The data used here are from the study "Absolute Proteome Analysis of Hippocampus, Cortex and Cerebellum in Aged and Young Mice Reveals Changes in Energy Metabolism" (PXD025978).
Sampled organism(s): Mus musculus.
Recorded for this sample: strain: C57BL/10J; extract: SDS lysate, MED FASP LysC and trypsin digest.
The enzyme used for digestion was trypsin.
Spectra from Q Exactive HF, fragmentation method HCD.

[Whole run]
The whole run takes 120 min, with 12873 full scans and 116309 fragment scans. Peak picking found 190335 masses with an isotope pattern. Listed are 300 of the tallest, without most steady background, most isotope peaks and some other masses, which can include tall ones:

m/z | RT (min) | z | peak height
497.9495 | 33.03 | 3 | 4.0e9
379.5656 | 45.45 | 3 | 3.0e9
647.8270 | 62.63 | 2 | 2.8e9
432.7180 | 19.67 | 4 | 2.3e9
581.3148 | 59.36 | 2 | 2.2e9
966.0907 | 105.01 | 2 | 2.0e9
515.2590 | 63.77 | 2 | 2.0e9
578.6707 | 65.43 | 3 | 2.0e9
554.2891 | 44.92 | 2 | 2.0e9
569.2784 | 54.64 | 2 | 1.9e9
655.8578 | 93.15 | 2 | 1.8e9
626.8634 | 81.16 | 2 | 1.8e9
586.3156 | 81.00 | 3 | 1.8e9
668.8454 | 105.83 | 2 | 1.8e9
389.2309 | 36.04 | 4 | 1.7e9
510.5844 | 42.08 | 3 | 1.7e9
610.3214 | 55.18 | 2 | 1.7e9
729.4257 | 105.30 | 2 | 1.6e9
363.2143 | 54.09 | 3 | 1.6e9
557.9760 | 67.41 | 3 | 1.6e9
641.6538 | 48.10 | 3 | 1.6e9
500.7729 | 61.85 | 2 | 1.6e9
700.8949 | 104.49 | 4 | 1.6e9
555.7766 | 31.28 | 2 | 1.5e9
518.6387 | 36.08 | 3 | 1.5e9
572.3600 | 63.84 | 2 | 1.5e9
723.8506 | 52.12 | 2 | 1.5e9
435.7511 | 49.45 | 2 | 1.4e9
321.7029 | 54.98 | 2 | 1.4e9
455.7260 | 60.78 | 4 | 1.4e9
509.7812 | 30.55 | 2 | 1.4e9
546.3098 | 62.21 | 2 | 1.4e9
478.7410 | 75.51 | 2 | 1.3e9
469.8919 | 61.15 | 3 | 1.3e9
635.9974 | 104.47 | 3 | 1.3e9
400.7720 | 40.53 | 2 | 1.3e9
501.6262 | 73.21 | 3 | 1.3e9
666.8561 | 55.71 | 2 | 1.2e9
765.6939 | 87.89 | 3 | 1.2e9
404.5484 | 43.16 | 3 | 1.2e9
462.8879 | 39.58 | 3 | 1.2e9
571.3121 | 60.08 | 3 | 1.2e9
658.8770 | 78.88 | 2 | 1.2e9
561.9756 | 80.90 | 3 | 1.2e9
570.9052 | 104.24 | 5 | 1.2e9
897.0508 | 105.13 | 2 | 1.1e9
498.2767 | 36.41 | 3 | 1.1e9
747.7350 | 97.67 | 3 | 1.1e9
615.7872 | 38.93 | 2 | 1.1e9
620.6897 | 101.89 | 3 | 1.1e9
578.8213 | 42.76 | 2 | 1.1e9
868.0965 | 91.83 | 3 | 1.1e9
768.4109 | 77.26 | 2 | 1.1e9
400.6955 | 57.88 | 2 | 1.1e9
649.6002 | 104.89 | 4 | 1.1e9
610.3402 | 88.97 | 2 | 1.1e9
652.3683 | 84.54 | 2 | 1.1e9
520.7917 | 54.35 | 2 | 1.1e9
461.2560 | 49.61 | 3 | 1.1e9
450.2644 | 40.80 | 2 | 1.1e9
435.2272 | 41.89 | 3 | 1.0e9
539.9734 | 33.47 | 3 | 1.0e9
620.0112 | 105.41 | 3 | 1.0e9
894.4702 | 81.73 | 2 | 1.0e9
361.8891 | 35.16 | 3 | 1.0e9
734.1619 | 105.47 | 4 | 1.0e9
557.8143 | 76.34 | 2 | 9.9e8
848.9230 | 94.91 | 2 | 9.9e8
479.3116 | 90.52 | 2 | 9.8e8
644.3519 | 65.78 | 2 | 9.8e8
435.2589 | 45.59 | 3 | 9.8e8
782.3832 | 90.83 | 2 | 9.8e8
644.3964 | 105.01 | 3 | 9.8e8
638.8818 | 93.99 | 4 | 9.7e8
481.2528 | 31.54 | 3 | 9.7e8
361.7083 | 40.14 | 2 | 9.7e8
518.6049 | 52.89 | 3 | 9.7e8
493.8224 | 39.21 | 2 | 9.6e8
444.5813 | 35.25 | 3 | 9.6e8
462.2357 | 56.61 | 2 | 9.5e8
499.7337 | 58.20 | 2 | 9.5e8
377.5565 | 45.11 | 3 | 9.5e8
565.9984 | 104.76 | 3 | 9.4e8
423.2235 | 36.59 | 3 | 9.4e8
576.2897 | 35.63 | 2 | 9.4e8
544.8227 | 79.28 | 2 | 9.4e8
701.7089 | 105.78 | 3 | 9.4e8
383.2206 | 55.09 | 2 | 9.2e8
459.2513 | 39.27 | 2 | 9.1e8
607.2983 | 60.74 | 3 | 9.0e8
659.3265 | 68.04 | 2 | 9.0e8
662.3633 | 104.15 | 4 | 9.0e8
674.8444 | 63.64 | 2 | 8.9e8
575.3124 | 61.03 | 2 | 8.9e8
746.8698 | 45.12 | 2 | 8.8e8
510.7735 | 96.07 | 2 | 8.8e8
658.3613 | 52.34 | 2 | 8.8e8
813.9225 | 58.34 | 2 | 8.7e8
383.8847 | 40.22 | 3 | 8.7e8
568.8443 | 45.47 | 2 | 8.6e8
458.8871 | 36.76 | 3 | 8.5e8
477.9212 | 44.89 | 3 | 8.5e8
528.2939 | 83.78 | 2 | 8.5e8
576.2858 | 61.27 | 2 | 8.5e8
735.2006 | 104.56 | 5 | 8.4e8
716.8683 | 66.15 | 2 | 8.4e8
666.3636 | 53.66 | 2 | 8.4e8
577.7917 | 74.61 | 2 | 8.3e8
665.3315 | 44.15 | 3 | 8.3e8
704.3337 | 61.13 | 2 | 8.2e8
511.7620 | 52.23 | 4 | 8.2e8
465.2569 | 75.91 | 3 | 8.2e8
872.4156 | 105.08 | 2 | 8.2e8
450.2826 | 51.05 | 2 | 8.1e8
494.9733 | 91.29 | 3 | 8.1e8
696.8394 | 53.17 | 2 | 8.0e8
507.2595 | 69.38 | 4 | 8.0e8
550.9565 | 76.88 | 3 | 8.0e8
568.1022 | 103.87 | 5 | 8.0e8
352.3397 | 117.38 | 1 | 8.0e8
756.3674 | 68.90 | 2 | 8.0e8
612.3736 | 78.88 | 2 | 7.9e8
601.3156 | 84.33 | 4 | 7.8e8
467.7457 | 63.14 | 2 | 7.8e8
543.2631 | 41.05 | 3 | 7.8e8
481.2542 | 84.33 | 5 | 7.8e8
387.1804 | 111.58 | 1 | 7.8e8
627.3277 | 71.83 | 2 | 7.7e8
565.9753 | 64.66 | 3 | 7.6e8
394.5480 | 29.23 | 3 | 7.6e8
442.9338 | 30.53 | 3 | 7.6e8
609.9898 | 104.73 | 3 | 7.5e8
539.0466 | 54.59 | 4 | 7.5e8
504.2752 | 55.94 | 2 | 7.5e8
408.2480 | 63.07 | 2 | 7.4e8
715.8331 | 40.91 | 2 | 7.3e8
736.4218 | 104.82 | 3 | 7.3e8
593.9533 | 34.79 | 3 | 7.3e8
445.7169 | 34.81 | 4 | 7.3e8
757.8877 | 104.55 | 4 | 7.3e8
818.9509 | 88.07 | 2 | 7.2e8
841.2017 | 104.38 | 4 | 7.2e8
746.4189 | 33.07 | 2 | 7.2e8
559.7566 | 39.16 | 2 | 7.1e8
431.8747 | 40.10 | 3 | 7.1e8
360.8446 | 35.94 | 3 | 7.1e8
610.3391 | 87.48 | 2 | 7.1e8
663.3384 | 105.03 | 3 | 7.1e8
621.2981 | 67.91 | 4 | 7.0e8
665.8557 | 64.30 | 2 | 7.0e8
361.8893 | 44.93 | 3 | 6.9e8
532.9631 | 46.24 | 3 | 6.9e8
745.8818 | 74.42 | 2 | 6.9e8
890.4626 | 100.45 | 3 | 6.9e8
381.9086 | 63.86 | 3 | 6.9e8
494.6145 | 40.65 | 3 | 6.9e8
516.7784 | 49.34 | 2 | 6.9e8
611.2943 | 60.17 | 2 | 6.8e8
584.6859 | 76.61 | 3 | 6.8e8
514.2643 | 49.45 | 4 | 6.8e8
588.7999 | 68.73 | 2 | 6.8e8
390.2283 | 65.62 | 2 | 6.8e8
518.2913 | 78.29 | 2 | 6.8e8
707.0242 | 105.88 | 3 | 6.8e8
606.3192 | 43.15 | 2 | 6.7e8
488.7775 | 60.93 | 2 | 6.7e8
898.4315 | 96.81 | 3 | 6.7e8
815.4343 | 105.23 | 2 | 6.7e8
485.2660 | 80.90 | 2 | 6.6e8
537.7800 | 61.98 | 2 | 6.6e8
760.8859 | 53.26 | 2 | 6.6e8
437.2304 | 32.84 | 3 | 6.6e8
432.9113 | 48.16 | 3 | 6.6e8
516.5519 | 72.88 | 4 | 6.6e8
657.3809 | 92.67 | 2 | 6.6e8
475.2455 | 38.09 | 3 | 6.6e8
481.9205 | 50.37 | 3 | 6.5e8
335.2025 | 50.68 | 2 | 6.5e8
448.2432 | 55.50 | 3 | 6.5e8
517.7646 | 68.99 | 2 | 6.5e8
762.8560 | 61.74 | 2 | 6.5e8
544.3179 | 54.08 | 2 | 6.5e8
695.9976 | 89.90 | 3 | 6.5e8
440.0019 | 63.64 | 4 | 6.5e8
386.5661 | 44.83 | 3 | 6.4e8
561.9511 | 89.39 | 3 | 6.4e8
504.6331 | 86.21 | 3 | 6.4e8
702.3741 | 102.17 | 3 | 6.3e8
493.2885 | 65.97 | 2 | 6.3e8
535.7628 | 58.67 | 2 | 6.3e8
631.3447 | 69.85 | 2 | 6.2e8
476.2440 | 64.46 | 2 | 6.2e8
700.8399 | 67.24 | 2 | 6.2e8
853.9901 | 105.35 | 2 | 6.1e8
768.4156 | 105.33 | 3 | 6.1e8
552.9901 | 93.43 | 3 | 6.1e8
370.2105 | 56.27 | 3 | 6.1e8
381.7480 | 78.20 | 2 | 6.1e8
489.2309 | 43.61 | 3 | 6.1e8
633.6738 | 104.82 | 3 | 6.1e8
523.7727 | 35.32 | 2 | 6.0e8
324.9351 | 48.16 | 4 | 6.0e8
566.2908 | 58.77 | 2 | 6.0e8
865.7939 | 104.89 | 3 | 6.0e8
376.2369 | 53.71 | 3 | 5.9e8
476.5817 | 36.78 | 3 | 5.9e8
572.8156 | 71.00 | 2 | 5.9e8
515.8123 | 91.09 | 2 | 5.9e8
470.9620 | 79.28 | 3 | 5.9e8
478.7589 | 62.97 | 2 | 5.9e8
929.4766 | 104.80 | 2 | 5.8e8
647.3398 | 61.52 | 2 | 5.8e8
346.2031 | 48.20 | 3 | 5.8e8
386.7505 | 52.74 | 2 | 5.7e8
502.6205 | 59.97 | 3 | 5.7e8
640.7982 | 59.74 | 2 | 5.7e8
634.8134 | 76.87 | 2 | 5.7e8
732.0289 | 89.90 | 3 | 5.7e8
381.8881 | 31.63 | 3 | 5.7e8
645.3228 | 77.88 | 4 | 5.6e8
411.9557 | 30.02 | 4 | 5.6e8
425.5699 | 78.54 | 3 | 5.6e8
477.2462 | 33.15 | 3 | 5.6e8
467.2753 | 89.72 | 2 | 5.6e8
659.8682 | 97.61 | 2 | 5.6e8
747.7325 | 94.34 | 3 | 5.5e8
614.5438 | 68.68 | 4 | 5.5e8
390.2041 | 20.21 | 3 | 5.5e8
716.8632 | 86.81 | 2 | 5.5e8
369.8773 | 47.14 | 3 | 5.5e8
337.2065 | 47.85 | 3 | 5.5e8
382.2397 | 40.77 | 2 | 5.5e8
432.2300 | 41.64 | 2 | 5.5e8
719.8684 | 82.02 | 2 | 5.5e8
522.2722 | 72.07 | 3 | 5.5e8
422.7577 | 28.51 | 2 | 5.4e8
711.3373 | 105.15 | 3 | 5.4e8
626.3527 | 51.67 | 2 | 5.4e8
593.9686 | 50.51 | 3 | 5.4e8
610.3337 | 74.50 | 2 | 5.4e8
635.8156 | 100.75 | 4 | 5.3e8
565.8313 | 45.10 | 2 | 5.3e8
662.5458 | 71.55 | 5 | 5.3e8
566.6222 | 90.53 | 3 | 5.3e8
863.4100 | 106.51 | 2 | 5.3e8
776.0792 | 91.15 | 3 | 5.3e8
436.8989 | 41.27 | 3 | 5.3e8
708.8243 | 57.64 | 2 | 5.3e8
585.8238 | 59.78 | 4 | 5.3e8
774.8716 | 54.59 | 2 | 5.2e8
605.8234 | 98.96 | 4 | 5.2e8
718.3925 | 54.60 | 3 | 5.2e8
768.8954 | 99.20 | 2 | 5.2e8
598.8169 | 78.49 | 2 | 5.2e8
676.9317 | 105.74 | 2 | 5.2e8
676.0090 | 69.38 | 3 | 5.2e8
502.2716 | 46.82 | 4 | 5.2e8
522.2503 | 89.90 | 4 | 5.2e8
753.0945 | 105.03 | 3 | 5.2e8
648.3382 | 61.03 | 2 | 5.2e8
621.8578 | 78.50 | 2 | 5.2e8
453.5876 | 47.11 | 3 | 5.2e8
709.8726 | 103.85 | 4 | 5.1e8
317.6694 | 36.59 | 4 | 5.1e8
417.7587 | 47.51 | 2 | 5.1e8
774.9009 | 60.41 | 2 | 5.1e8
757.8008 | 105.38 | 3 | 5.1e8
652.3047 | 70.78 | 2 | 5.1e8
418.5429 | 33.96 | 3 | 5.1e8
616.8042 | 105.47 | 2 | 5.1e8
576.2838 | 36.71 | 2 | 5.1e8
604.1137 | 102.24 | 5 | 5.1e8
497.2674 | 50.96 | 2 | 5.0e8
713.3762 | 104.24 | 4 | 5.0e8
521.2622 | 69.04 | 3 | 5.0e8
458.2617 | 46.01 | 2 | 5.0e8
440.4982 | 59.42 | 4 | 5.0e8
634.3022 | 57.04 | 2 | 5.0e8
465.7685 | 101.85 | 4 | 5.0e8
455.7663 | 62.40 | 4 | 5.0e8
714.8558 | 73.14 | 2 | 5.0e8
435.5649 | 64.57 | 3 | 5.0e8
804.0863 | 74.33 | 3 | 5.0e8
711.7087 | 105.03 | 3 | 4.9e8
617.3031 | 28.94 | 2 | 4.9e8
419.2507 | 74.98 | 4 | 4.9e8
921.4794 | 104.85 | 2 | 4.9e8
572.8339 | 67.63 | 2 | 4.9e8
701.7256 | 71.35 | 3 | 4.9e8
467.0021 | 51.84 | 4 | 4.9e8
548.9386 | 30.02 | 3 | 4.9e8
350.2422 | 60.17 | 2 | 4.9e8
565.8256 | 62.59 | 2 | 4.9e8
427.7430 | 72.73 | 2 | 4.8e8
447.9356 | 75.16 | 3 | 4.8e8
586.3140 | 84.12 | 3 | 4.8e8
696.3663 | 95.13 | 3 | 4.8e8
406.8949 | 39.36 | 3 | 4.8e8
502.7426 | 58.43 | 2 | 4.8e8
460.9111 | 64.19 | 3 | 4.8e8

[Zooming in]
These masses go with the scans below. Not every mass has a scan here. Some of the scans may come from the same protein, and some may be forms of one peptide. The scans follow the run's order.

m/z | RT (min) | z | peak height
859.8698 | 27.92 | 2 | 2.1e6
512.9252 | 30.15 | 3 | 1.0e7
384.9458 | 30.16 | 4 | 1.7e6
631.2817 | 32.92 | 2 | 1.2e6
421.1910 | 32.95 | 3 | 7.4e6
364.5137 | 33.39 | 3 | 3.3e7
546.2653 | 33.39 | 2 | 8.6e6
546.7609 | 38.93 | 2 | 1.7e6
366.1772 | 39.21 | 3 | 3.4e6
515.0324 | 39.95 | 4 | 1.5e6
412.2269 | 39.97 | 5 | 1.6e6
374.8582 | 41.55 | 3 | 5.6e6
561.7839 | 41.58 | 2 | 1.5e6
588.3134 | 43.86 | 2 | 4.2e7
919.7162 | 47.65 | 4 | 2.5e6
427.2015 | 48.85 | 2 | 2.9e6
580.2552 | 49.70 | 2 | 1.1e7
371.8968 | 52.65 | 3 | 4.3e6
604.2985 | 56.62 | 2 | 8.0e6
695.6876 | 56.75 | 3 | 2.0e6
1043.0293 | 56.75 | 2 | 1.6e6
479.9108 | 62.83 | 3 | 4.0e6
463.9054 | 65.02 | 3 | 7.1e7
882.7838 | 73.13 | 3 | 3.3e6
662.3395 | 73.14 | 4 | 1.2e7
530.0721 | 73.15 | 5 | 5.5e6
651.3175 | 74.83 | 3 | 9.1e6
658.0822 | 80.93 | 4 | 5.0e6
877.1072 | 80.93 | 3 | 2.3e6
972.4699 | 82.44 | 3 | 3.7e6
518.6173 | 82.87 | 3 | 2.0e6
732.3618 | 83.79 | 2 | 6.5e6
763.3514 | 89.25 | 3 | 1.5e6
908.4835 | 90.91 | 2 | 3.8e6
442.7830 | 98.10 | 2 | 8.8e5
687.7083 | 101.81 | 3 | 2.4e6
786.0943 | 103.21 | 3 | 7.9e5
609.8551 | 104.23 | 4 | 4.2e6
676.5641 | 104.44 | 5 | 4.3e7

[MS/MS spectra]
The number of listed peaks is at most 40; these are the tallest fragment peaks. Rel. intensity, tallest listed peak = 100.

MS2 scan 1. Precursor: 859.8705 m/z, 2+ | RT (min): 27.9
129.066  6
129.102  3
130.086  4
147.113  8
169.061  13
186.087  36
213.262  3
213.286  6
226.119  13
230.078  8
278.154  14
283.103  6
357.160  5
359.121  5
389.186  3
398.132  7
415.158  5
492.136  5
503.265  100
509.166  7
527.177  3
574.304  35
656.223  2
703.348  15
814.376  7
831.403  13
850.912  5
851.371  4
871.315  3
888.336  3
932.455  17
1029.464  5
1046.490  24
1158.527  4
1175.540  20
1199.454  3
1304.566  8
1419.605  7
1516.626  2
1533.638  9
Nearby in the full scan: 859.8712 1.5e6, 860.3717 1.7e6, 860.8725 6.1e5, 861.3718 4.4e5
Peak identities: [(147.11, "y1"), (278.15, "y2"), (503.27, "y4"), (574.30, "y5"), (703.35, "y6"), (831.40, "y7"), (932.46, "y8"), (1046.49, "y9"), (1175.54, "y10"), (1419.61, "y12"), (1533.64, "y13"), (186.09, "b2"), (415.16, "b4"), (888.34, "b8"), (129.10, "y1-H2O"), (130.09, "y1-NH3"), (389.19, "y3-NH3"), (814.38, "y7-NH3"), (1029.46, "y9-NH3"), (1516.63, "y13-NH3"), (169.06, "b2-NH3"), (283.10, "b3-NH3"), (398.13, "b4-NH3"), (527.18, "b5-NH3"), (656.22, "b6-NH3"), (871.32, "b8-NH3"), (1199.45, "b11-NH3"), (226.12, "internal-PQ"), (230.08, "internal-ND"), (357.16, "internal-PQM"), (359.12, "internal-NDE")]
Peptide matches:
  GQNDEENTQEAPQMK	very strong
Source protein: ADP-ribose glycohydrolase MACROD2 (Macrod2, Q3UYG8)

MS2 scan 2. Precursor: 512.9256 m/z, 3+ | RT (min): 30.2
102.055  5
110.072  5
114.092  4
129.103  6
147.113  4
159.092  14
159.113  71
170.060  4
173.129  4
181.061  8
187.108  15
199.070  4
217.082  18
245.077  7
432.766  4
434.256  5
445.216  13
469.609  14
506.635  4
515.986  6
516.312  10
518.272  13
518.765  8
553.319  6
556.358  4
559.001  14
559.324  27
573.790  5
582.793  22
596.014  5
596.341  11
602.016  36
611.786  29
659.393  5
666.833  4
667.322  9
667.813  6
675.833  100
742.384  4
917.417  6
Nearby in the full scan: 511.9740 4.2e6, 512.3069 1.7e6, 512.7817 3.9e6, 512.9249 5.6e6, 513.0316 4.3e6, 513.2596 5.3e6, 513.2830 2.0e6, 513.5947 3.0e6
Peak identities: [(147.11, "y1"), (434.26, "y3"), (518.27, "y8^2"), (582.79, "y9^2"), (675.83, "y10^2"), (187.11, "b2"), (129.10, "y1-H2O"), (573.79, "y9-H2O^2"), (666.83, "y10-H2O^2"), (667.32, "y10-NH3^2"), (159.11, "a2"), (199.07, "internal-SE-H2O"), (217.08, "internal-SE"), (102.06, "immonium E"), (159.09, "immonium W")]
Peptide matches:
  SVWEQRTSEMRK	strong
Source protein: Voltage-dependent P/Q-type calcium channel subunit alpha-1A (Cacna1a, P97445)

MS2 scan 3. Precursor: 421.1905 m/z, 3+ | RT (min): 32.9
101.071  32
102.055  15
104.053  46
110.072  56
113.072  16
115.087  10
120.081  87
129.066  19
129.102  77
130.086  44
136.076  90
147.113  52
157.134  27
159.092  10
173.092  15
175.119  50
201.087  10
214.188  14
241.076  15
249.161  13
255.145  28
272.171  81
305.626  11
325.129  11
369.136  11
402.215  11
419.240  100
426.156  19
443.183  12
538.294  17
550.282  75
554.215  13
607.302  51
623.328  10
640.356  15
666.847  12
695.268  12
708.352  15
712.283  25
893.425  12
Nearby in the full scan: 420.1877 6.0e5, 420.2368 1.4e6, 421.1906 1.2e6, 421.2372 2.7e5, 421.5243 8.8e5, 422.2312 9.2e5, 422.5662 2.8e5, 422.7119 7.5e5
Peak identities: [(175.12, "y1"), (272.17, "y2"), (419.24, "y3"), (550.28, "y4"), (607.30, "y5"), (708.35, "y6"), (893.43, "y8"), (129.07, "b2"), (369.14, "b4"), (426.16, "b5"), (554.22, "b6"), (712.28, "b8"), (255.15, "y2-NH3"), (402.22, "y3-NH3"), (101.07, "a2"), (241.08, "internal-CH"), (104.05, "immonium M"), (110.07, "immonium H"), (120.08, "immonium F")]
Peptide matches:
  GACHGQTGMFPR	very strong
Source protein: Growth factor receptor-bound protein 2 (Grb2, Q60631)

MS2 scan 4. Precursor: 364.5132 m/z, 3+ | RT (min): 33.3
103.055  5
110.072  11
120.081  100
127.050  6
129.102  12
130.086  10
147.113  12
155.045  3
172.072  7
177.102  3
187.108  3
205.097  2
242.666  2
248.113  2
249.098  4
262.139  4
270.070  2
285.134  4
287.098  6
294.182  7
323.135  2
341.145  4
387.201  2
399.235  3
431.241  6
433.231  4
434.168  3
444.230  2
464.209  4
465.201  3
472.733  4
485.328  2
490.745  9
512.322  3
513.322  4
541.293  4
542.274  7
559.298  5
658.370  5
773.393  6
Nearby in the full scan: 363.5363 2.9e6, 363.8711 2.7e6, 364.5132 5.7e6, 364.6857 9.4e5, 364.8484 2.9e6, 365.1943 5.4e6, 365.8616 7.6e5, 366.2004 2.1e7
Peak identities: [(147.11, "y1"), (294.18, "y2"), (431.24, "y3"), (559.30, "y4"), (658.37, "y5"), (773.39, "y6"), (387.20, "y6^2"), (472.73, "y8^2"), (205.10, "b2"), (434.17, "b4"), (129.10, "y1-H2O"), (130.09, "y1-NH3"), (541.29, "y4-H2O"), (542.27, "y4-NH3"), (464.21, "b8-H2O^2"), (177.10, "a2"), (172.07, "internal-GN"), (285.13, "internal-HF"), (287.10, "internal-GND"), (110.07, "immonium H"), (120.08, "immonium F")]
Peptide matches:
  FGNDVQHFK	very strong
Source protein: Growth factor receptor-bound protein 2 (Grb2, Q60631)

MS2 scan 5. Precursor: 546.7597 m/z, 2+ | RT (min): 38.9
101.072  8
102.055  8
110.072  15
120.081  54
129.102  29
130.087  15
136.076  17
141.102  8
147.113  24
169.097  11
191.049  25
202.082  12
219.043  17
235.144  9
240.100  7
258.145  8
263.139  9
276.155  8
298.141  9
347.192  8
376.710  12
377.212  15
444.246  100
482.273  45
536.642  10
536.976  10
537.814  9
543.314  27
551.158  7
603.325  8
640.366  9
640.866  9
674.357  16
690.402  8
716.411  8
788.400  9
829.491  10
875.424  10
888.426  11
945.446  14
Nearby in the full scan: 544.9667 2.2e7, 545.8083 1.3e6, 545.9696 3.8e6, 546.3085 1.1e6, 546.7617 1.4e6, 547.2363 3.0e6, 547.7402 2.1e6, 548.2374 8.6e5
Peak identities: [(147.11, "y1"), (888.43, "y7"), (945.45, "y8"), (129.10, "y1-H2O"), (130.09, "y1-NH3"), (101.07, "immonium Q"), (110.07, "immonium H"), (120.08, "immonium F")]
Peptide matches:
  FGN(+0.98)DVQHFK	weak
  FGNDVQ(+0.98)HFK	very weak
Source protein: Growth factor receptor-bound protein 2 (Grb2, Q60631), if the peptide is right

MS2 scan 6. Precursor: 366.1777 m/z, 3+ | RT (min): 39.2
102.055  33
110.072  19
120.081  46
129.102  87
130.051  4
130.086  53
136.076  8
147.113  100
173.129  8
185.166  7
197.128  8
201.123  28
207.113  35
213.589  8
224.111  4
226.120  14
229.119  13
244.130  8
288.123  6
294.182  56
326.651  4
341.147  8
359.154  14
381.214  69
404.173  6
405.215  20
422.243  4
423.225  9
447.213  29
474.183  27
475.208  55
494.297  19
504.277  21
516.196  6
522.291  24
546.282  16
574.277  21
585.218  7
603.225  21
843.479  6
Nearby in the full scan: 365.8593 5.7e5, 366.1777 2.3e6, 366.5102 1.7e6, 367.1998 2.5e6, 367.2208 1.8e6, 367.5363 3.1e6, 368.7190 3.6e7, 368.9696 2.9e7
Peak identities: [(147.11, "y1"), (294.18, "y2"), (381.21, "y3"), (494.30, "y4"), (244.13, "b2"), (359.15, "b3"), (474.18, "b4"), (603.23, "b5"), (129.10, "y1-H2O"), (130.09, "y1-NH3"), (226.12, "b2-H2O"), (341.15, "b3-H2O"), (585.22, "b5-H2O"), (173.13, "internal-LS-CO"), (201.12, "internal-LS"), (102.06, "immonium E"), (120.08, "immonium F")]
Peptide matches:
  DKDDELSFK	strong

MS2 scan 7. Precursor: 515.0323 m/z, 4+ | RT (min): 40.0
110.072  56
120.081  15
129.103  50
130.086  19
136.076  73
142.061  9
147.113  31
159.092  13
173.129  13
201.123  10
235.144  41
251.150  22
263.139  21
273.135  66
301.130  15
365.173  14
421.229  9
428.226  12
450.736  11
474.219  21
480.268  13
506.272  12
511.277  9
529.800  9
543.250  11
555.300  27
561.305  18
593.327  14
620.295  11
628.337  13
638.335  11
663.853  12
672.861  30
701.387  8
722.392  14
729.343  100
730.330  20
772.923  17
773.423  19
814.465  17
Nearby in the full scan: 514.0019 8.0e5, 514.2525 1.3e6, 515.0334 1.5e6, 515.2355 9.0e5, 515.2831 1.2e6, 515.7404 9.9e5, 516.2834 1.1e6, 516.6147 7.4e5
Peak identities: [(147.11, "y1"), (428.23, "y4"), (543.25, "y5"), (672.86, "y13^2"), (722.39, "y14^2"), (772.92, "y15^2"), (561.31, "y16^3"), (421.23, "y16^4"), (263.14, "b2"), (701.39, "b13^2"), (129.10, "y1-H2O"), (130.09, "y1-NH3"), (638.34, "y6-H2O"), (663.85, "y13-H2O^2"), (235.14, "a2"), (173.13, "internal-TV-CO"), (201.12, "internal-TV"), (251.15, "internal-IH"), (110.07, "immonium H"), (136.08, "immonium Y"), (773.42, "y15^2 M+1")]
Peptide matches:
  YVIHTVGPIARGHIN(+0.98)GSHK	very strong
Source protein: ADP-ribose glycohydrolase MACROD2 (Macrod2, Q3UYG8)

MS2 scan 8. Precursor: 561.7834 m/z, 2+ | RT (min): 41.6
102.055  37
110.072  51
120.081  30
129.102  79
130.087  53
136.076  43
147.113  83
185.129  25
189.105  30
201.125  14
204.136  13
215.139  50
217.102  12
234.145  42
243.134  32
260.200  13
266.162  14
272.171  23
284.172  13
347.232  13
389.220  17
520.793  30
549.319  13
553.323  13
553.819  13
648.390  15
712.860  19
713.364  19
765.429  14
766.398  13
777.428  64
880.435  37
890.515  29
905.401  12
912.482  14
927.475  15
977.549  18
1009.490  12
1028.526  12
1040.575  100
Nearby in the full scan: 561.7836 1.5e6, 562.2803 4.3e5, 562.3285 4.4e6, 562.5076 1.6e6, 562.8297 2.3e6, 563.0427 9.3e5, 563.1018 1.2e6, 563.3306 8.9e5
Peak identities: [(147.11, "y1"), (284.17, "y2"), (766.40, "y6"), (880.44, "y7"), (1009.49, "y8"), (243.13, "b2"), (129.10, "y1-H2O"), (130.09, "y1-NH3"), (266.16, "y2-H2O"), (215.14, "a2"), (102.06, "immonium E"), (110.07, "immonium H"), (120.08, "immonium F")]
Peptide matches:
  LENSTFFHK	very strong
Source protein: Voltage-dependent P/Q-type calcium channel subunit alpha-1A (Cacna1a, P97445)

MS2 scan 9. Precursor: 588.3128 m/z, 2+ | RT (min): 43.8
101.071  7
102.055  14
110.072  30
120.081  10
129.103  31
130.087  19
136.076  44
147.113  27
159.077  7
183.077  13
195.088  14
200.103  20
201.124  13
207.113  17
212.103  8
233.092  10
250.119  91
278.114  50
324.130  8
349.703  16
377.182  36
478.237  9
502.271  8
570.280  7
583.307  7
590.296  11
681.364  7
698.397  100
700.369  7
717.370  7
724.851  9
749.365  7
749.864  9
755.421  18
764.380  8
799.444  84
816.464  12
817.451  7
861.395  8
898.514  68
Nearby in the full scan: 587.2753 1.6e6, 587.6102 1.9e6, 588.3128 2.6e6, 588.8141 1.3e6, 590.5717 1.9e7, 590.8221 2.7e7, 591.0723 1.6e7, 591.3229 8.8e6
Peak identities: [(502.27, "y4"), (698.40, "y6"), (349.70, "y6^2"), (799.44, "y7"), (898.51, "y8"), (278.11, "b2"), (377.18, "b3"), (478.24, "b4"), (681.36, "y6-NH3"), (250.12, "a2"), (201.12, "internal-VT"), (136.08, "immonium Y")]
Peptide matches:
  NYVTPVNRNV	moderate
Source protein: Growth factor receptor-bound protein 2 (Grb2, Q60631), if the peptide is right

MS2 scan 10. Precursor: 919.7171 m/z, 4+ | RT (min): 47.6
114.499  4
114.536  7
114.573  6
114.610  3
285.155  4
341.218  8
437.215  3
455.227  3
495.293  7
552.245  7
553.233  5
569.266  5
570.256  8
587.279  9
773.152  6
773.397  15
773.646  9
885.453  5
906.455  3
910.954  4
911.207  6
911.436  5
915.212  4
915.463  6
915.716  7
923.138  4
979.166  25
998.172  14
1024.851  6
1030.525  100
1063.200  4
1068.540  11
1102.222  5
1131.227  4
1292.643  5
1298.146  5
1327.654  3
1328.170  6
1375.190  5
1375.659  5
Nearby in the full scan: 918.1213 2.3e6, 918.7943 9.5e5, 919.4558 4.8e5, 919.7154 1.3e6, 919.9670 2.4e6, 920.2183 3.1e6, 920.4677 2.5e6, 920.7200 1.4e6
Peak identities: [(341.22, "y3"), (495.29, "y5"), (1327.65, "y26^2"), (923.14, "y27^3"), (979.17, "y29^3"), (998.17, "y30^3"), (1030.53, "y31^3"), (1068.54, "y32^3"), (1102.22, "y33^3"), (1131.23, "y34^3"), (285.16, "b3"), (587.28, "b6"), (1375.19, "y27-H2O^2"), (455.23, "b5-H2O"), (569.27, "b6-H2O"), (570.26, "b6-NH3"), (915.21, "prec-H2O^4"), (915.46, "prec-NH3^4"), (915.72, "prec-NH3^4 M+1")]
Peptide matches:
  IGNSTNPGPALATNPQNAASRRTPNNPGNPSNPGPPK	strong
Source protein: Voltage-dependent P/Q-type calcium channel subunit alpha-1A (Cacna1a, P97445)

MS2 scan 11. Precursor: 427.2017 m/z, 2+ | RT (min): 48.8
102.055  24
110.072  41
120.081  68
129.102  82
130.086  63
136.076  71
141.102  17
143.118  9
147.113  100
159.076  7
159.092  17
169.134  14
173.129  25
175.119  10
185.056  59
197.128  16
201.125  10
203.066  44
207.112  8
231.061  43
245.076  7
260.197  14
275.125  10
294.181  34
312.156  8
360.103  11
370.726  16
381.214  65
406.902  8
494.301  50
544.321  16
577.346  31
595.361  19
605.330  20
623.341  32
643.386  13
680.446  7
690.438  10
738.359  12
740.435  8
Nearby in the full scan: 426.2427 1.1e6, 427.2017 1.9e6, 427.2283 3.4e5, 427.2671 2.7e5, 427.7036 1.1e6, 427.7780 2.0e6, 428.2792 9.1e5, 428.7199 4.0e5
Compared with scan 6, the neutral mass is about 243.12 Da lighter. The peaks in common include scan 6's y1, y2, y3 and y4. Moved by the same mass: that scan's b4 to 231.06 (b2 here), b5 to 360.10 (b3 here).
Peak identities: [(147.11, "y1"), (294.18, "y2"), (381.21, "y3"), (494.30, "y4"), (623.34, "y5"), (738.36, "y6"), (231.06, "b2"), (360.10, "b3"), (129.10, "y1-H2O"), (130.09, "y1-NH3"), (605.33, "y5-H2O"), (203.07, "a2"), (173.13, "internal-LS-CO"), (201.13, "internal-LS"), (245.08, "internal-DE"), (102.06, "immonium E"), (120.08, "immonium F")]
Peptide matches:
  DDELSFK	strong
Source protein: Growth factor receptor-bound protein 2 (Grb2, Q60631) (or a close relative)

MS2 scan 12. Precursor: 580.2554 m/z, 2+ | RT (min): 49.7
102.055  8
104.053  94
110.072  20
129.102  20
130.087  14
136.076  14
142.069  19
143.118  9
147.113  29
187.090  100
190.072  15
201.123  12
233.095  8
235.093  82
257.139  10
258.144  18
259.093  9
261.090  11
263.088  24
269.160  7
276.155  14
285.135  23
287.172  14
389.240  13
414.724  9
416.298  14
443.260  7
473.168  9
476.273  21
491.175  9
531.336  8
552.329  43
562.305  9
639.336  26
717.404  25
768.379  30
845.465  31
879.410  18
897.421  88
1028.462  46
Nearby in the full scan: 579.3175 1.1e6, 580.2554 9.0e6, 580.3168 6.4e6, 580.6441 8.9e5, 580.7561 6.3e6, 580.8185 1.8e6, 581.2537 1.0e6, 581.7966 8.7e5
Peak identities: [(147.11, "y1"), (276.16, "y2"), (389.24, "y3"), (476.27, "y4"), (639.34, "y5"), (768.38, "y6"), (897.42, "y7"), (1028.46, "y8"), (263.09, "b2"), (129.10, "y1-H2O"), (130.09, "y1-NH3"), (258.14, "y2-H2O"), (879.41, "y7-H2O"), (235.09, "a2"), (201.12, "internal-SL"), (233.10, "internal-ME-CO"), (259.09, "internal-EE"), (261.09, "internal-ME"), (102.06, "immonium E"), (104.05, "immonium M"), (136.08, "immonium Y")]
Peptide matches:
  MMEEYSLEK	very strong
Source protein: Voltage-dependent P/Q-type calcium channel subunit alpha-1A (Cacna1a, P97445)

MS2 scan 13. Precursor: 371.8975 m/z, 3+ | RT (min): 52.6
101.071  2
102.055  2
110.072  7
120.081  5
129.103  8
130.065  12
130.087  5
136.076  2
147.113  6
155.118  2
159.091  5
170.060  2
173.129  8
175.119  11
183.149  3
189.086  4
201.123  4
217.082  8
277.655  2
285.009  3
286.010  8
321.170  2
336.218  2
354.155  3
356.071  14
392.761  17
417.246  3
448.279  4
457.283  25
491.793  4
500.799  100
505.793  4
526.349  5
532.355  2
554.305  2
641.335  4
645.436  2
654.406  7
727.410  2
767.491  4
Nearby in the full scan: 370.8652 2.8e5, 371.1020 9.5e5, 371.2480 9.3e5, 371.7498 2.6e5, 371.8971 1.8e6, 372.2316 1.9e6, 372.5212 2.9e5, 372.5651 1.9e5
Peak identities: [(175.12, "y1"), (336.22, "y5^2"), (392.76, "y6^2"), (457.28, "y7^2"), (500.80, "y8^2"), (201.12, "b2"), (526.35, "y4-NH3"), (654.41, "y5-NH3"), (767.49, "y6-NH3"), (448.28, "y7-H2O^2"), (491.79, "y8-H2O^2"), (173.13, "a2"), (189.09, "internal-SE-CO"), (217.08, "internal-SE"), (101.07, "immonium Q"), (102.06, "immonium E")]
Peptide matches:
  LSELQLRVR	very strong
Source protein: Transmembrane emp24 domain-containing protein 9 (Tmed9, Q99KF1)

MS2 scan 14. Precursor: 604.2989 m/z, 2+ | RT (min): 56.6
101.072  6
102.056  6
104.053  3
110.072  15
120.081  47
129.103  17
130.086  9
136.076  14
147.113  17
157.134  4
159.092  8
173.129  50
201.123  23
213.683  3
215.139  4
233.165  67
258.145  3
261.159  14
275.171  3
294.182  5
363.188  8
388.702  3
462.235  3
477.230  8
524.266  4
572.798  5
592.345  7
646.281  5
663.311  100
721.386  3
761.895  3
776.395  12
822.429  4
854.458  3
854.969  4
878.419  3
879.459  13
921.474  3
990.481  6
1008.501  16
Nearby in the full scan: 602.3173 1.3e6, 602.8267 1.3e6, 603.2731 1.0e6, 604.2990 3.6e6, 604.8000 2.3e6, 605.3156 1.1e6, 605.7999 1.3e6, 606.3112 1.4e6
Peak identities: none made
Peptide matches: no reliable match

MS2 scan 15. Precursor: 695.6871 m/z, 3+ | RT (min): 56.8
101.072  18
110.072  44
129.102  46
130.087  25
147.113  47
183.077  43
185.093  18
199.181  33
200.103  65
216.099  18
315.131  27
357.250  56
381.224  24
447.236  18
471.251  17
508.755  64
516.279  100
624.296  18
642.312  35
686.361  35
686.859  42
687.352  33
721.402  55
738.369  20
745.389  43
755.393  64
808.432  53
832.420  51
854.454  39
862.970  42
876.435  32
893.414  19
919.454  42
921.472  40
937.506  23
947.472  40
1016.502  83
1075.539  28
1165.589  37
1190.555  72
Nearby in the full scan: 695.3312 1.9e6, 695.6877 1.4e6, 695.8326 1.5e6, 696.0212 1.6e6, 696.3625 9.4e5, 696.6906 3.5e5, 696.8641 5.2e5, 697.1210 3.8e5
Peak identities: [(147.11, "y1"), (516.28, "y5"), (745.39, "y7"), (832.42, "y8"), (919.45, "y9"), (1016.50, "y10"), (508.76, "y10^2"), (642.31, "b6"), (755.39, "b7"), (854.45, "b8"), (129.10, "y1-H2O"), (130.09, "y1-NH3"), (624.30, "b6-H2O"), (738.37, "b7-NH3"), (937.51, "b9-H2O"), (185.09, "internal-PS"), (216.10, "internal-TN"), (101.07, "immonium Q")]
Peptide matches:
  TPENSLIVTNPSSTQPNSAK	strong
Source protein: Voltage-dependent P/Q-type calcium channel subunit alpha-1A (Cacna1a, P97445)
Probable co-eluting peptide: LLDELSPATAPHK/2 at m/z 696.38, with y3 381.22, y7 721.40, y8 808.43, y11 1165.59

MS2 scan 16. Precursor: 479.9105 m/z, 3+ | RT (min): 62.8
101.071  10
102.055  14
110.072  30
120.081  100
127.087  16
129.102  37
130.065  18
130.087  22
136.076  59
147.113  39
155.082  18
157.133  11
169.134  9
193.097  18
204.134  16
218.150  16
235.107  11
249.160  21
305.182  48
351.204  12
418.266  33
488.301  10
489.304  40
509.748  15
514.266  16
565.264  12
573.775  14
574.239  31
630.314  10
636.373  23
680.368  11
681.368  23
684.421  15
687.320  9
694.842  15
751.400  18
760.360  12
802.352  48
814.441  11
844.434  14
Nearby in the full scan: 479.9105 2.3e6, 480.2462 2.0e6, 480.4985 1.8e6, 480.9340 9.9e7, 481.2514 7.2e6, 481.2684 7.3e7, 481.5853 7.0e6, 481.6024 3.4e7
Peak identities: [(147.11, "y1"), (218.15, "y2"), (305.18, "y3"), (418.27, "y4"), (489.30, "y5"), (636.37, "y6"), (751.40, "y7"), (574.24, "b5"), (687.32, "b6"), (802.35, "b7"), (129.10, "y1-H2O"), (130.09, "y1-NH3"), (102.06, "immonium E"), (120.08, "immonium F")]
Peptide matches:
  NERACIDFAISAK	very strong
Source protein: Voltage-dependent P/Q-type calcium channel subunit alpha-1A (Cacna1a, P97445) (or a close relative)

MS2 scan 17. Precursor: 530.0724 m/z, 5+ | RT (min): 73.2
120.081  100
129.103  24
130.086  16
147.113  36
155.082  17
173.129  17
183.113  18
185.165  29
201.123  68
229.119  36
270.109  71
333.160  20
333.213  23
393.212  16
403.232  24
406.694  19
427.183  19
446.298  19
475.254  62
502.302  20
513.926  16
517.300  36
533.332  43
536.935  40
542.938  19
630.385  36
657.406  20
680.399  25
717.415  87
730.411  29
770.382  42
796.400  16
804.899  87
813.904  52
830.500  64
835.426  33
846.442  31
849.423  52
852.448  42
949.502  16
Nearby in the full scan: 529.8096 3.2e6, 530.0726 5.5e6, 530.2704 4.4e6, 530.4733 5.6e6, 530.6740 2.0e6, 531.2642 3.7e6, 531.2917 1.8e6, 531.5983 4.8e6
Peak identities: [(147.11, "y1"), (333.21, "y3"), (446.30, "y4"), (533.33, "y5"), (680.40, "y6"), (852.45, "y8"), (949.50, "y9"), (475.25, "y9^2"), (804.90, "y15^2"), (536.94, "y15^3"), (333.16, "b6^2"), (406.69, "b7^2"), (770.38, "b13^2"), (513.93, "b13^3"), (813.90, "b14^2"), (542.94, "b14^3"), (849.42, "b15^2"), (129.10, "y1-H2O"), (130.09, "y1-NH3"), (835.43, "y8-NH3"), (155.08, "internal-PG"), (173.13, "internal-SL-CO"), (183.11, "internal-SL-H2O"), (201.12, "internal-SL"), (270.11, "internal-PGD"), (120.08, "immonium F")]
Peptide matches:
  QRHDGAFLIRESESAPGDFSLSVK	very strong
Source protein: Growth factor receptor-bound protein 2 (Grb2, Q60631)

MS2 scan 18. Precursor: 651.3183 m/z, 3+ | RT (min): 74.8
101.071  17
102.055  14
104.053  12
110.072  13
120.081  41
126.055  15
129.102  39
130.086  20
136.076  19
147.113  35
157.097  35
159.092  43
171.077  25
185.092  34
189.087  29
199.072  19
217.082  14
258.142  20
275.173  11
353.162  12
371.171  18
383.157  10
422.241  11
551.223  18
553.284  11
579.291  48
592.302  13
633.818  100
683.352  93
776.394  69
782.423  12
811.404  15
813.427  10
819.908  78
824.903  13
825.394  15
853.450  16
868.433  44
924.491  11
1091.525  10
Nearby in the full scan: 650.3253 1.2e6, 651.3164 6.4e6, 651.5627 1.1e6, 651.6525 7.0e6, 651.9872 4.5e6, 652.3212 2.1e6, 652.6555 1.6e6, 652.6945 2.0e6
Peak identities: [(147.11, "y1"), (275.17, "y2"), (422.24, "y3"), (553.28, "y4"), (633.82, "y10^2"), (683.35, "y11^2"), (776.39, "y12^2"), (819.91, "y13^2"), (868.43, "y14^2"), (579.29, "y14^3"), (217.08, "b2"), (129.10, "y1-H2O"), (130.09, "y1-NH3"), (258.14, "y2-NH3"), (199.07, "b2-H2O"), (383.16, "b4-H2O"), (102.06, "a1"), (189.09, "a2"), (157.10, "internal-SP-CO"), (185.09, "internal-SP"), (353.16, "internal-PSW-H2O"), (371.17, "internal-PSW"), (101.07, "immonium Q"), (104.05, "immonium M"), (120.08, "immonium F"), (159.09, "immonium W")]
Peptide matches:
  ESPSWVTQRAQEMFQK	very strong
Source protein: Voltage-dependent P/Q-type calcium channel subunit alpha-1A (Cacna1a, P97445)

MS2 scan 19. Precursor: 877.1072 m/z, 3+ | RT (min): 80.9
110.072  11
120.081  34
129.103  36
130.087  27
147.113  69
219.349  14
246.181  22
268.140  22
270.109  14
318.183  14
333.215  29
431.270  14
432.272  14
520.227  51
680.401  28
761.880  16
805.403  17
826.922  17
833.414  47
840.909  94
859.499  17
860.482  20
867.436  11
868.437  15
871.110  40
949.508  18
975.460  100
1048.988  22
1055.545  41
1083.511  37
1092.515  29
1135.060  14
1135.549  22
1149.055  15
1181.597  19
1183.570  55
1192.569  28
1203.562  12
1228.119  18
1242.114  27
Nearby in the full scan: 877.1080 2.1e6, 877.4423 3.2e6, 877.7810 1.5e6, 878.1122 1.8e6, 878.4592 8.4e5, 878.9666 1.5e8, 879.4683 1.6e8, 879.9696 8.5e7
Against scan 17, this peptide measures about 17.03 Da lighter. Recurring here: that scan's y1, y3, y6 and y9. Shifted by that mass, divided by the ion's charge: scan 17's b13^2 to 761.88, b14^2 to 805.40, b15^2 to 840.91.
Peak identities: [(147.11, "y1"), (246.18, "y2"), (333.22, "y3"), (680.40, "y6"), (949.51, "y9"), (1055.55, "y20^2"), (1181.60, "y22^2"), (268.14, "b2"), (520.23, "b4"), (761.88, "b13^2"), (805.40, "b14^2"), (840.91, "b15^2"), (975.46, "b18^2"), (1048.99, "b19^2"), (1092.52, "b20^2"), (1149.06, "b21^2"), (1192.57, "b22^2"), (1242.11, "b23^2"), (129.10, "y1-H2O"), (130.09, "y1-NH3"), (1083.51, "b20-H2O^2"), (1183.57, "b22-H2O^2"), (871.11, "prec-H2O^3"), (270.11, "internal-PGD"), (110.07, "immonium H"), (120.08, "immonium F")]
Peptide matches:
  (-17.03)-QRHDGAFLIRESESAPGDFSLSVK	strong
Source protein: Growth factor receptor-bound protein 2 (Grb2, Q60631)

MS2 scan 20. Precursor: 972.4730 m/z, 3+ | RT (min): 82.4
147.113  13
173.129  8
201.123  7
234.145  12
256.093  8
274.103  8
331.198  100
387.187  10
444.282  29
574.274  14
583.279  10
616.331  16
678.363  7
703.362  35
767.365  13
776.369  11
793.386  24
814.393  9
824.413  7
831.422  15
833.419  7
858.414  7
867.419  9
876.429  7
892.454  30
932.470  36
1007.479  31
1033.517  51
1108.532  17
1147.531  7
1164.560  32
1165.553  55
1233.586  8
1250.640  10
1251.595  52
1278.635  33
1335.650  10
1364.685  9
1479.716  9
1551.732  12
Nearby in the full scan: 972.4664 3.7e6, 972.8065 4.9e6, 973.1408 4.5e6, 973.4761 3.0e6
Peak identities: [(147.11, "y1"), (234.15, "y2"), (331.20, "y3"), (444.28, "y4"), (616.33, "y6"), (703.36, "y7"), (831.42, "y8"), (932.47, "y9"), (1033.52, "y10"), (1164.56, "y11"), (1251.60, "y12"), (1364.69, "y13"), (201.12, "b2"), (678.36, "b6"), (793.39, "b7"), (892.45, "b8"), (1007.48, "b9"), (1108.53, "b10"), (1165.55, "b11"), (583.28, "b11^2"), (1278.64, "b12"), (1335.65, "b13"), (1551.73, "b15"), (776.37, "b15^2"), (876.43, "b17^2"), (814.39, "y8-NH3"), (1233.59, "y12-H2O"), (1147.53, "b11-H2O"), (574.27, "b11-H2O^2"), (767.37, "b15-H2O^2"), (867.42, "b17-H2O^2"), (173.13, "a2"), (1250.64, "a12"), (256.09, "internal-DTG-H2O"), (274.10, "internal-DTG"), (387.19, "internal-DTGL")]
Peptide matches:
  SLGRYTDVDTGLGTDLSMTTQSGDLPSK	very strong
Source protein: Voltage-dependent P/Q-type calcium channel subunit alpha-1A (Cacna1a, P97445)

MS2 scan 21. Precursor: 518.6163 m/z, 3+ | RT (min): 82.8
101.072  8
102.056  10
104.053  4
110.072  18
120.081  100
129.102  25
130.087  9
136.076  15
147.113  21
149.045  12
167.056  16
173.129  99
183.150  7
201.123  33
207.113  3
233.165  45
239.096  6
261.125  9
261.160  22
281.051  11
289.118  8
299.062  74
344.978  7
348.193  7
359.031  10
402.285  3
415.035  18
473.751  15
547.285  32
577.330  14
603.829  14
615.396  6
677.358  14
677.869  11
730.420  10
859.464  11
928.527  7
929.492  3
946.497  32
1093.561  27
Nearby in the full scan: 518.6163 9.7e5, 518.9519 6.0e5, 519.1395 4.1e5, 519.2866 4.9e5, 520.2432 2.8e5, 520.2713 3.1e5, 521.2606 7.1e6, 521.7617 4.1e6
Peak identities: [(147.11, "y1"), (402.29, "y3"), (615.40, "y5"), (730.42, "y6"), (859.46, "y7"), (946.50, "y8"), (473.75, "y8^2"), (1093.56, "y9"), (547.29, "y9^2"), (603.83, "y10^2"), (677.36, "y11^2"), (201.12, "b2"), (348.19, "b3"), (129.10, "y1-H2O"), (130.09, "y1-NH3"), (173.13, "a2"), (233.17, "internal-LF-CO"), (261.16, "internal-LF"), (102.06, "immonium E"), (120.08, "immonium F")]
Peptide matches:
  SLFLFSEDNVVRK	very strong
Source protein: Voltage-dependent P/Q-type calcium channel subunit alpha-1A (Cacna1a, P97445)

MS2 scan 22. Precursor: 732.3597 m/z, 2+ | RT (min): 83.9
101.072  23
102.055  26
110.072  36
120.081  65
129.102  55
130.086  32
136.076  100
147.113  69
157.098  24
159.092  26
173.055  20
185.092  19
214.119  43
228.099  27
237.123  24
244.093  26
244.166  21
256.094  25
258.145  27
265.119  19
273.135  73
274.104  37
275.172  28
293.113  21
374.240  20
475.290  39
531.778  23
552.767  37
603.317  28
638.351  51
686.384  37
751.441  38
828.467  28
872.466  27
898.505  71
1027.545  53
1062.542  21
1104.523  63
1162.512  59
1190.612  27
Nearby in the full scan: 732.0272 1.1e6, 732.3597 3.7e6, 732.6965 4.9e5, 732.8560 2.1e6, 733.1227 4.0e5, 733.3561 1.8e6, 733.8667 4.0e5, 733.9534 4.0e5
Peak identities: [(147.11, "y1"), (275.17, "y2"), (475.29, "y4"), (686.38, "y6"), (872.47, "y7"), (129.10, "y1-H2O"), (130.09, "y1-NH3"), (258.15, "y2-NH3"), (102.06, "a1"), (101.07, "immonium Q"), (159.09, "immonium W")]
Peptide matches:
  EMM(+15.99)AIWPNLSQK	moderate
  EM(+15.99)MAIWPNLSQK	very weak
Source protein: Voltage-dependent P/Q-type calcium channel subunit alpha-1A (Cacna1a, P97445)

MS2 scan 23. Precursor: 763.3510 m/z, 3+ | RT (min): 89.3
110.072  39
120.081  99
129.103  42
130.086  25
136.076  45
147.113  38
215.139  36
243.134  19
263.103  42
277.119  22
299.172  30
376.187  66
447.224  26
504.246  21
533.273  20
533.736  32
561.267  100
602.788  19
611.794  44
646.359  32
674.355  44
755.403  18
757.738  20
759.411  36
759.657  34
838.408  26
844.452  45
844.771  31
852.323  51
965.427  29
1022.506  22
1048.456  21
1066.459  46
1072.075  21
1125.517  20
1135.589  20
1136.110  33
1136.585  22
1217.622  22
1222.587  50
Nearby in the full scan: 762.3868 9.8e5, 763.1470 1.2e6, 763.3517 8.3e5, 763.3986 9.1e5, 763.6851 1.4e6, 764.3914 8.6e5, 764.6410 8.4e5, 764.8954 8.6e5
Peak identities: [(147.11, "y1"), (838.41, "y7"), (1125.52, "y10"), (1222.59, "y11"), (611.79, "y11^2"), (852.32, "b7"), (965.43, "b8"), (1066.46, "b9"), (533.74, "b9^2"), (129.10, "y1-H2O"), (130.09, "y1-NH3"), (602.79, "y11-H2O^2"), (1048.46, "b9-H2O"), (299.17, "internal-NLA"), (120.08, "immonium F")]
Peptide matches:
  ERFDSNCITPGTEFMDNLAK	strong
Source protein: 5'-3' exoribonuclease 2 (Xrn2, Q9DBR1)

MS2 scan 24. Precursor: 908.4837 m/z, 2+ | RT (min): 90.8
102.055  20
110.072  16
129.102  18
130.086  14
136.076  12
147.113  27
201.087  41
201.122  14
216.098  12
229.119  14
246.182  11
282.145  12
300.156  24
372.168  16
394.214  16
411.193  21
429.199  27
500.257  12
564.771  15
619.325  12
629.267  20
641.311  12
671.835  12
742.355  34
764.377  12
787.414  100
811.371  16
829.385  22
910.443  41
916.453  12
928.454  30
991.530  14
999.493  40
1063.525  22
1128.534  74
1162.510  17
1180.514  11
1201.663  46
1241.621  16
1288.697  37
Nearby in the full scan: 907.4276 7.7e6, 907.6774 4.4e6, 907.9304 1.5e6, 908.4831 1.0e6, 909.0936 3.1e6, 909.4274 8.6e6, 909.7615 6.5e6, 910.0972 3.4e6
Peak identities: [(147.11, "y1"), (246.18, "y2"), (991.53, "y10"), (1201.66, "y12"), (1288.70, "y13"), (229.12, "b2"), (300.16, "b3"), (429.20, "b4"), (129.10, "y1-H2O"), (130.09, "y1-NH3"), (282.15, "b3-H2O"), (411.19, "b4-H2O"), (102.06, "a1"), (201.12, "a2")]
Peptide matches:
  EVAEVSPLSAANMSIAVK	strong
Source protein: Voltage-dependent P/Q-type calcium channel subunit alpha-1A (Cacna1a, P97445)

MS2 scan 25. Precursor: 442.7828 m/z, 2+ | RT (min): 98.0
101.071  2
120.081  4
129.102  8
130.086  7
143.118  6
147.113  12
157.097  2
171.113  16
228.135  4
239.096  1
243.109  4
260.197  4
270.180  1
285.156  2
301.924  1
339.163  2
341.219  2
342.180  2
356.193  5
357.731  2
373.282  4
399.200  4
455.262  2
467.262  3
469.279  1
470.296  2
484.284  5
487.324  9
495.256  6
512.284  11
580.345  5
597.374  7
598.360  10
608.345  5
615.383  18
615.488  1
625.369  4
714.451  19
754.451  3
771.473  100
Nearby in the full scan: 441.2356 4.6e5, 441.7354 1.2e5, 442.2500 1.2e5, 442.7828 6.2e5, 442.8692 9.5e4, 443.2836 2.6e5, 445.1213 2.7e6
Peak identities: none made
Peptide matches: no peptide assigned

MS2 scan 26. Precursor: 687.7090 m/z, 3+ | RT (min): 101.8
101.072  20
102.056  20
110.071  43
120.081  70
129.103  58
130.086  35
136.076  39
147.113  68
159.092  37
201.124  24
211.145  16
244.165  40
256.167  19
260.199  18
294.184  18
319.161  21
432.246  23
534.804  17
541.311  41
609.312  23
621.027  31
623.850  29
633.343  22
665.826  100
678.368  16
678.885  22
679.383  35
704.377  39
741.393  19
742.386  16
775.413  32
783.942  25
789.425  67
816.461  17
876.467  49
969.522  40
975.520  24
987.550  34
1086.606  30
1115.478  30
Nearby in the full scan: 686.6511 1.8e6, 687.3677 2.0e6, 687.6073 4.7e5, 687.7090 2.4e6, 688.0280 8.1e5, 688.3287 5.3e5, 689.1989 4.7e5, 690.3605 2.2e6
Peak identities: [(147.11, "y1"), (633.34, "y6"), (704.38, "y7"), (775.41, "y8"), (876.47, "y9"), (975.52, "y10"), (789.43, "b7"), (1086.61, "b10"), (679.38, "b13^2"), (129.10, "y1-H2O"), (130.09, "y1-NH3"), (120.08, "b2-NH3^2"), (969.52, "b9-H2O"), (534.80, "b10-H2O^2"), (256.17, "internal-AAL"), (102.06, "immonium E")]
Peptide matches:
  RVLGFSEPTVVTAALNCVGK	strong
Source protein: U4/U6 small nuclear ribonucleoprotein Prp3 (Prpf3, Q922U1)

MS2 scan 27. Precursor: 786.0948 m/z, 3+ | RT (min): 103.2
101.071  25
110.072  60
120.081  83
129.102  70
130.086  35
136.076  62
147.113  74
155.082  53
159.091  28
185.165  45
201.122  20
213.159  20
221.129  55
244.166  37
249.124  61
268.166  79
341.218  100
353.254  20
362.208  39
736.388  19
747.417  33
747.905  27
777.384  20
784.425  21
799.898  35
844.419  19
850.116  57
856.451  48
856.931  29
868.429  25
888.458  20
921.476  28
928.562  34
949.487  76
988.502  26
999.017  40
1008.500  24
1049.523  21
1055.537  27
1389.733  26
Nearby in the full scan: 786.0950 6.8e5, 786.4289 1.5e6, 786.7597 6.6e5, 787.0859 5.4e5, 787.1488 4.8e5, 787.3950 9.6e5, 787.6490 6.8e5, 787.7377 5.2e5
Peak identities: [(147.11, "y1"), (244.17, "y2"), (341.22, "y3"), (784.43, "y8"), (988.50, "y20^2"), (155.08, "b2"), (268.17, "b3"), (868.43, "b9"), (129.10, "y1-H2O"), (130.09, "y1-NH3"), (949.49, "b10-H2O"), (110.07, "immonium H")]
Peptide matches:
  PGLIGNANMVGLANLHAMGIAPPK	strong
Source protein: U4/U6 small nuclear ribonucleoprotein Prp3 (Prpf3, Q922U1)

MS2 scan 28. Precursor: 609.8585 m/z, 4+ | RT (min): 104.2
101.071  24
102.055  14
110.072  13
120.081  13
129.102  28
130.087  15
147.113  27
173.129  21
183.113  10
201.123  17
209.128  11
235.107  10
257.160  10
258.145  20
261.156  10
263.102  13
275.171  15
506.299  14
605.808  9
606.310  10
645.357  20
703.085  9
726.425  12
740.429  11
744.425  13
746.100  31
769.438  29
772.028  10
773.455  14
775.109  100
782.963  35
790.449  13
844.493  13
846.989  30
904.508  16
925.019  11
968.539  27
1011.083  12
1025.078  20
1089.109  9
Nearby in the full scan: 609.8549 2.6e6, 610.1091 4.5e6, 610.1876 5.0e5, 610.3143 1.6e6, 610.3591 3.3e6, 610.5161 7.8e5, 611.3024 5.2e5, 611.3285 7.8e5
Peak identities: [(147.11, "y1"), (275.17, "y2"), (645.36, "y5"), (744.43, "y6"), (703.09, "y17^3"), (746.10, "y18^3"), (775.11, "y19^3"), (201.12, "b2"), (782.96, "b13^2"), (846.99, "b14^2"), (1025.08, "b17^2"), (129.10, "y1-H2O"), (130.09, "y1-NH3"), (257.16, "y2-H2O"), (258.15, "y2-NH3"), (790.45, "y13-NH3^2"), (183.11, "b2-H2O"), (173.13, "a2"), (101.07, "immonium Q"), (102.06, "immonium E")]
Peptide matches:
  LSELQLRVRQLVEQVEQIQK	strong
Source protein: Transmembrane emp24 domain-containing protein 9 (Tmed9, Q99KF1)

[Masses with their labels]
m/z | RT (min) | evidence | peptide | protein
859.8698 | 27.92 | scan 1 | GQNDEENTQEAPQMK | Macrod2
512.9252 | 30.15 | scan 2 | SVWEQRTSEMRK | Cacna1a
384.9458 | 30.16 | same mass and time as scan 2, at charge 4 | SVWEQRTSEMRK | Cacna1a
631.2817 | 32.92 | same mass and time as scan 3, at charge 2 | GACHGQTGMFPR | Grb2
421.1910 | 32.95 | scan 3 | GACHGQTGMFPR | Grb2
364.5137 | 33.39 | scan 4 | FGNDVQHFK | Grb2
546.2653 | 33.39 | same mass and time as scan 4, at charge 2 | FGNDVQHFK | Grb2
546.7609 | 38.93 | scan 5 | FGN(+0.98)DVQHFK (uncertain) | Grb2, if the peptide is right
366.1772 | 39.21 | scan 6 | DKDDELSFK | -
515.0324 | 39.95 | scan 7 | YVIHTVGPIARGHIN(+0.98)GSHK | Macrod2
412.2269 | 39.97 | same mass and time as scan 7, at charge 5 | YVIHTVGPIARGHIN(+0.98)GSHK | Macrod2
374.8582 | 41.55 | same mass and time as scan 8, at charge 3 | LENSTFFHK | Cacna1a
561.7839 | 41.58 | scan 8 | LENSTFFHK | Cacna1a
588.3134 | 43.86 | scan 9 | NYVTPVNRNV (uncertain) | Grb2, if the peptide is right
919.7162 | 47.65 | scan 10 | IGNSTNPGPALATNPQNAASRRTPNNPGNPSNPGPPK | Cacna1a
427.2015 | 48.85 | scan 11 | DDELSFK | Grb2 (or a close relative)
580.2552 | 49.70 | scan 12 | MMEEYSLEK | Cacna1a
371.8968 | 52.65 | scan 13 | LSELQLRVR | Tmed9
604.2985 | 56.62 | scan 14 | unknown | -
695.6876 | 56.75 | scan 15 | TPENSLIVTNPSSTQPNSAK | Cacna1a
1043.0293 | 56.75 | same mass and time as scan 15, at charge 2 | TPENSLIVTNPSSTQPNSAK | Cacna1a
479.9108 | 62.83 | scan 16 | NERACIDFAISAK | Cacna1a (or a close relative)
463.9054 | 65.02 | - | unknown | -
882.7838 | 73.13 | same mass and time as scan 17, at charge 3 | QRHDGAFLIRESESAPGDFSLSVK | Grb2
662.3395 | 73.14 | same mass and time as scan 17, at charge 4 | QRHDGAFLIRESESAPGDFSLSVK | Grb2
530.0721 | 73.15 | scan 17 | QRHDGAFLIRESESAPGDFSLSVK | Grb2
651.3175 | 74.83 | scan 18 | ESPSWVTQRAQEMFQK | Cacna1a
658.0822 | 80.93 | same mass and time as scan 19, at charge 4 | (-17.03)-QRHDGAFLIRESESAPGDFSLSVK | Grb2
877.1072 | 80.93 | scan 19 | (-17.03)-QRHDGAFLIRESESAPGDFSLSVK | Grb2
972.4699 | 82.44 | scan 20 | SLGRYTDVDTGLGTDLSMTTQSGDLPSK | Cacna1a
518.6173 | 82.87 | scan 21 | SLFLFSEDNVVRK | Cacna1a
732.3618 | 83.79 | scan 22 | EMM(+15.99)AIWPNLSQK (site uncertain) | Cacna1a
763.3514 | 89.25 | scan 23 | ERFDSNCITPGTEFMDNLAK | Xrn2
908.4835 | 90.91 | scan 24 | EVAEVSPLSAANMSIAVK | Cacna1a
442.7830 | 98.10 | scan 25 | unknown | -
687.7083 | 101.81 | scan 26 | RVLGFSEPTVVTAALNCVGK | Prpf3
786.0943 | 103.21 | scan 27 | PGLIGNANMVGLANLHAMGIAPPK | Prpf3
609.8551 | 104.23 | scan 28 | LSELQLRVRQLVEQVEQIQK | Tmed9
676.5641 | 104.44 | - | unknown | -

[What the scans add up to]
- Scans 1 and 7: 2 peptides of ADP-ribose glycohydrolase MACROD2 (Macrod2, Q3UYG8). These scans cover residues 51-65 and 140-158 of its 475 residues.
- Scans 2, 8, 10, 12, 15, 16, 18, 20, 21, 22 and 24: 11 peptides of Voltage-dependent P/Q-type calcium channel subunit alpha-1A (Cacna1a, P97445). These scans cover residues 79-91, 465-473, 747-764, 775-786, 1055-1111, 1472-1493, 1877-1888, 1978-1993 and 2118-2145 of its 2368 residues. 1 of the peptides could also come from a close relative.
- Scans 3, 4, 11, 17 and 19: 4 peptides of Growth factor receptor-bound protein 2 (Grb2, Q60631). These scans cover residues 14-20, 77-109 and 196-207 of its 217 residues. 1 of the peptides could also come from a close relative. Scans 5 and 9 may belong here too.
- Scans 13 and 28: 2 peptides of Transmembrane emp24 domain-containing protein 9 (Tmed9, Q99KF1). These scans cover residues 161-180 of its 235 residues.
- Scans 26 and 27: 2 peptides of U4/U6 small nuclear ribonucleoprotein Prp3 (Prpf3, Q922U1). These scans cover residues 21-40 and 221-244 of its 683 residues.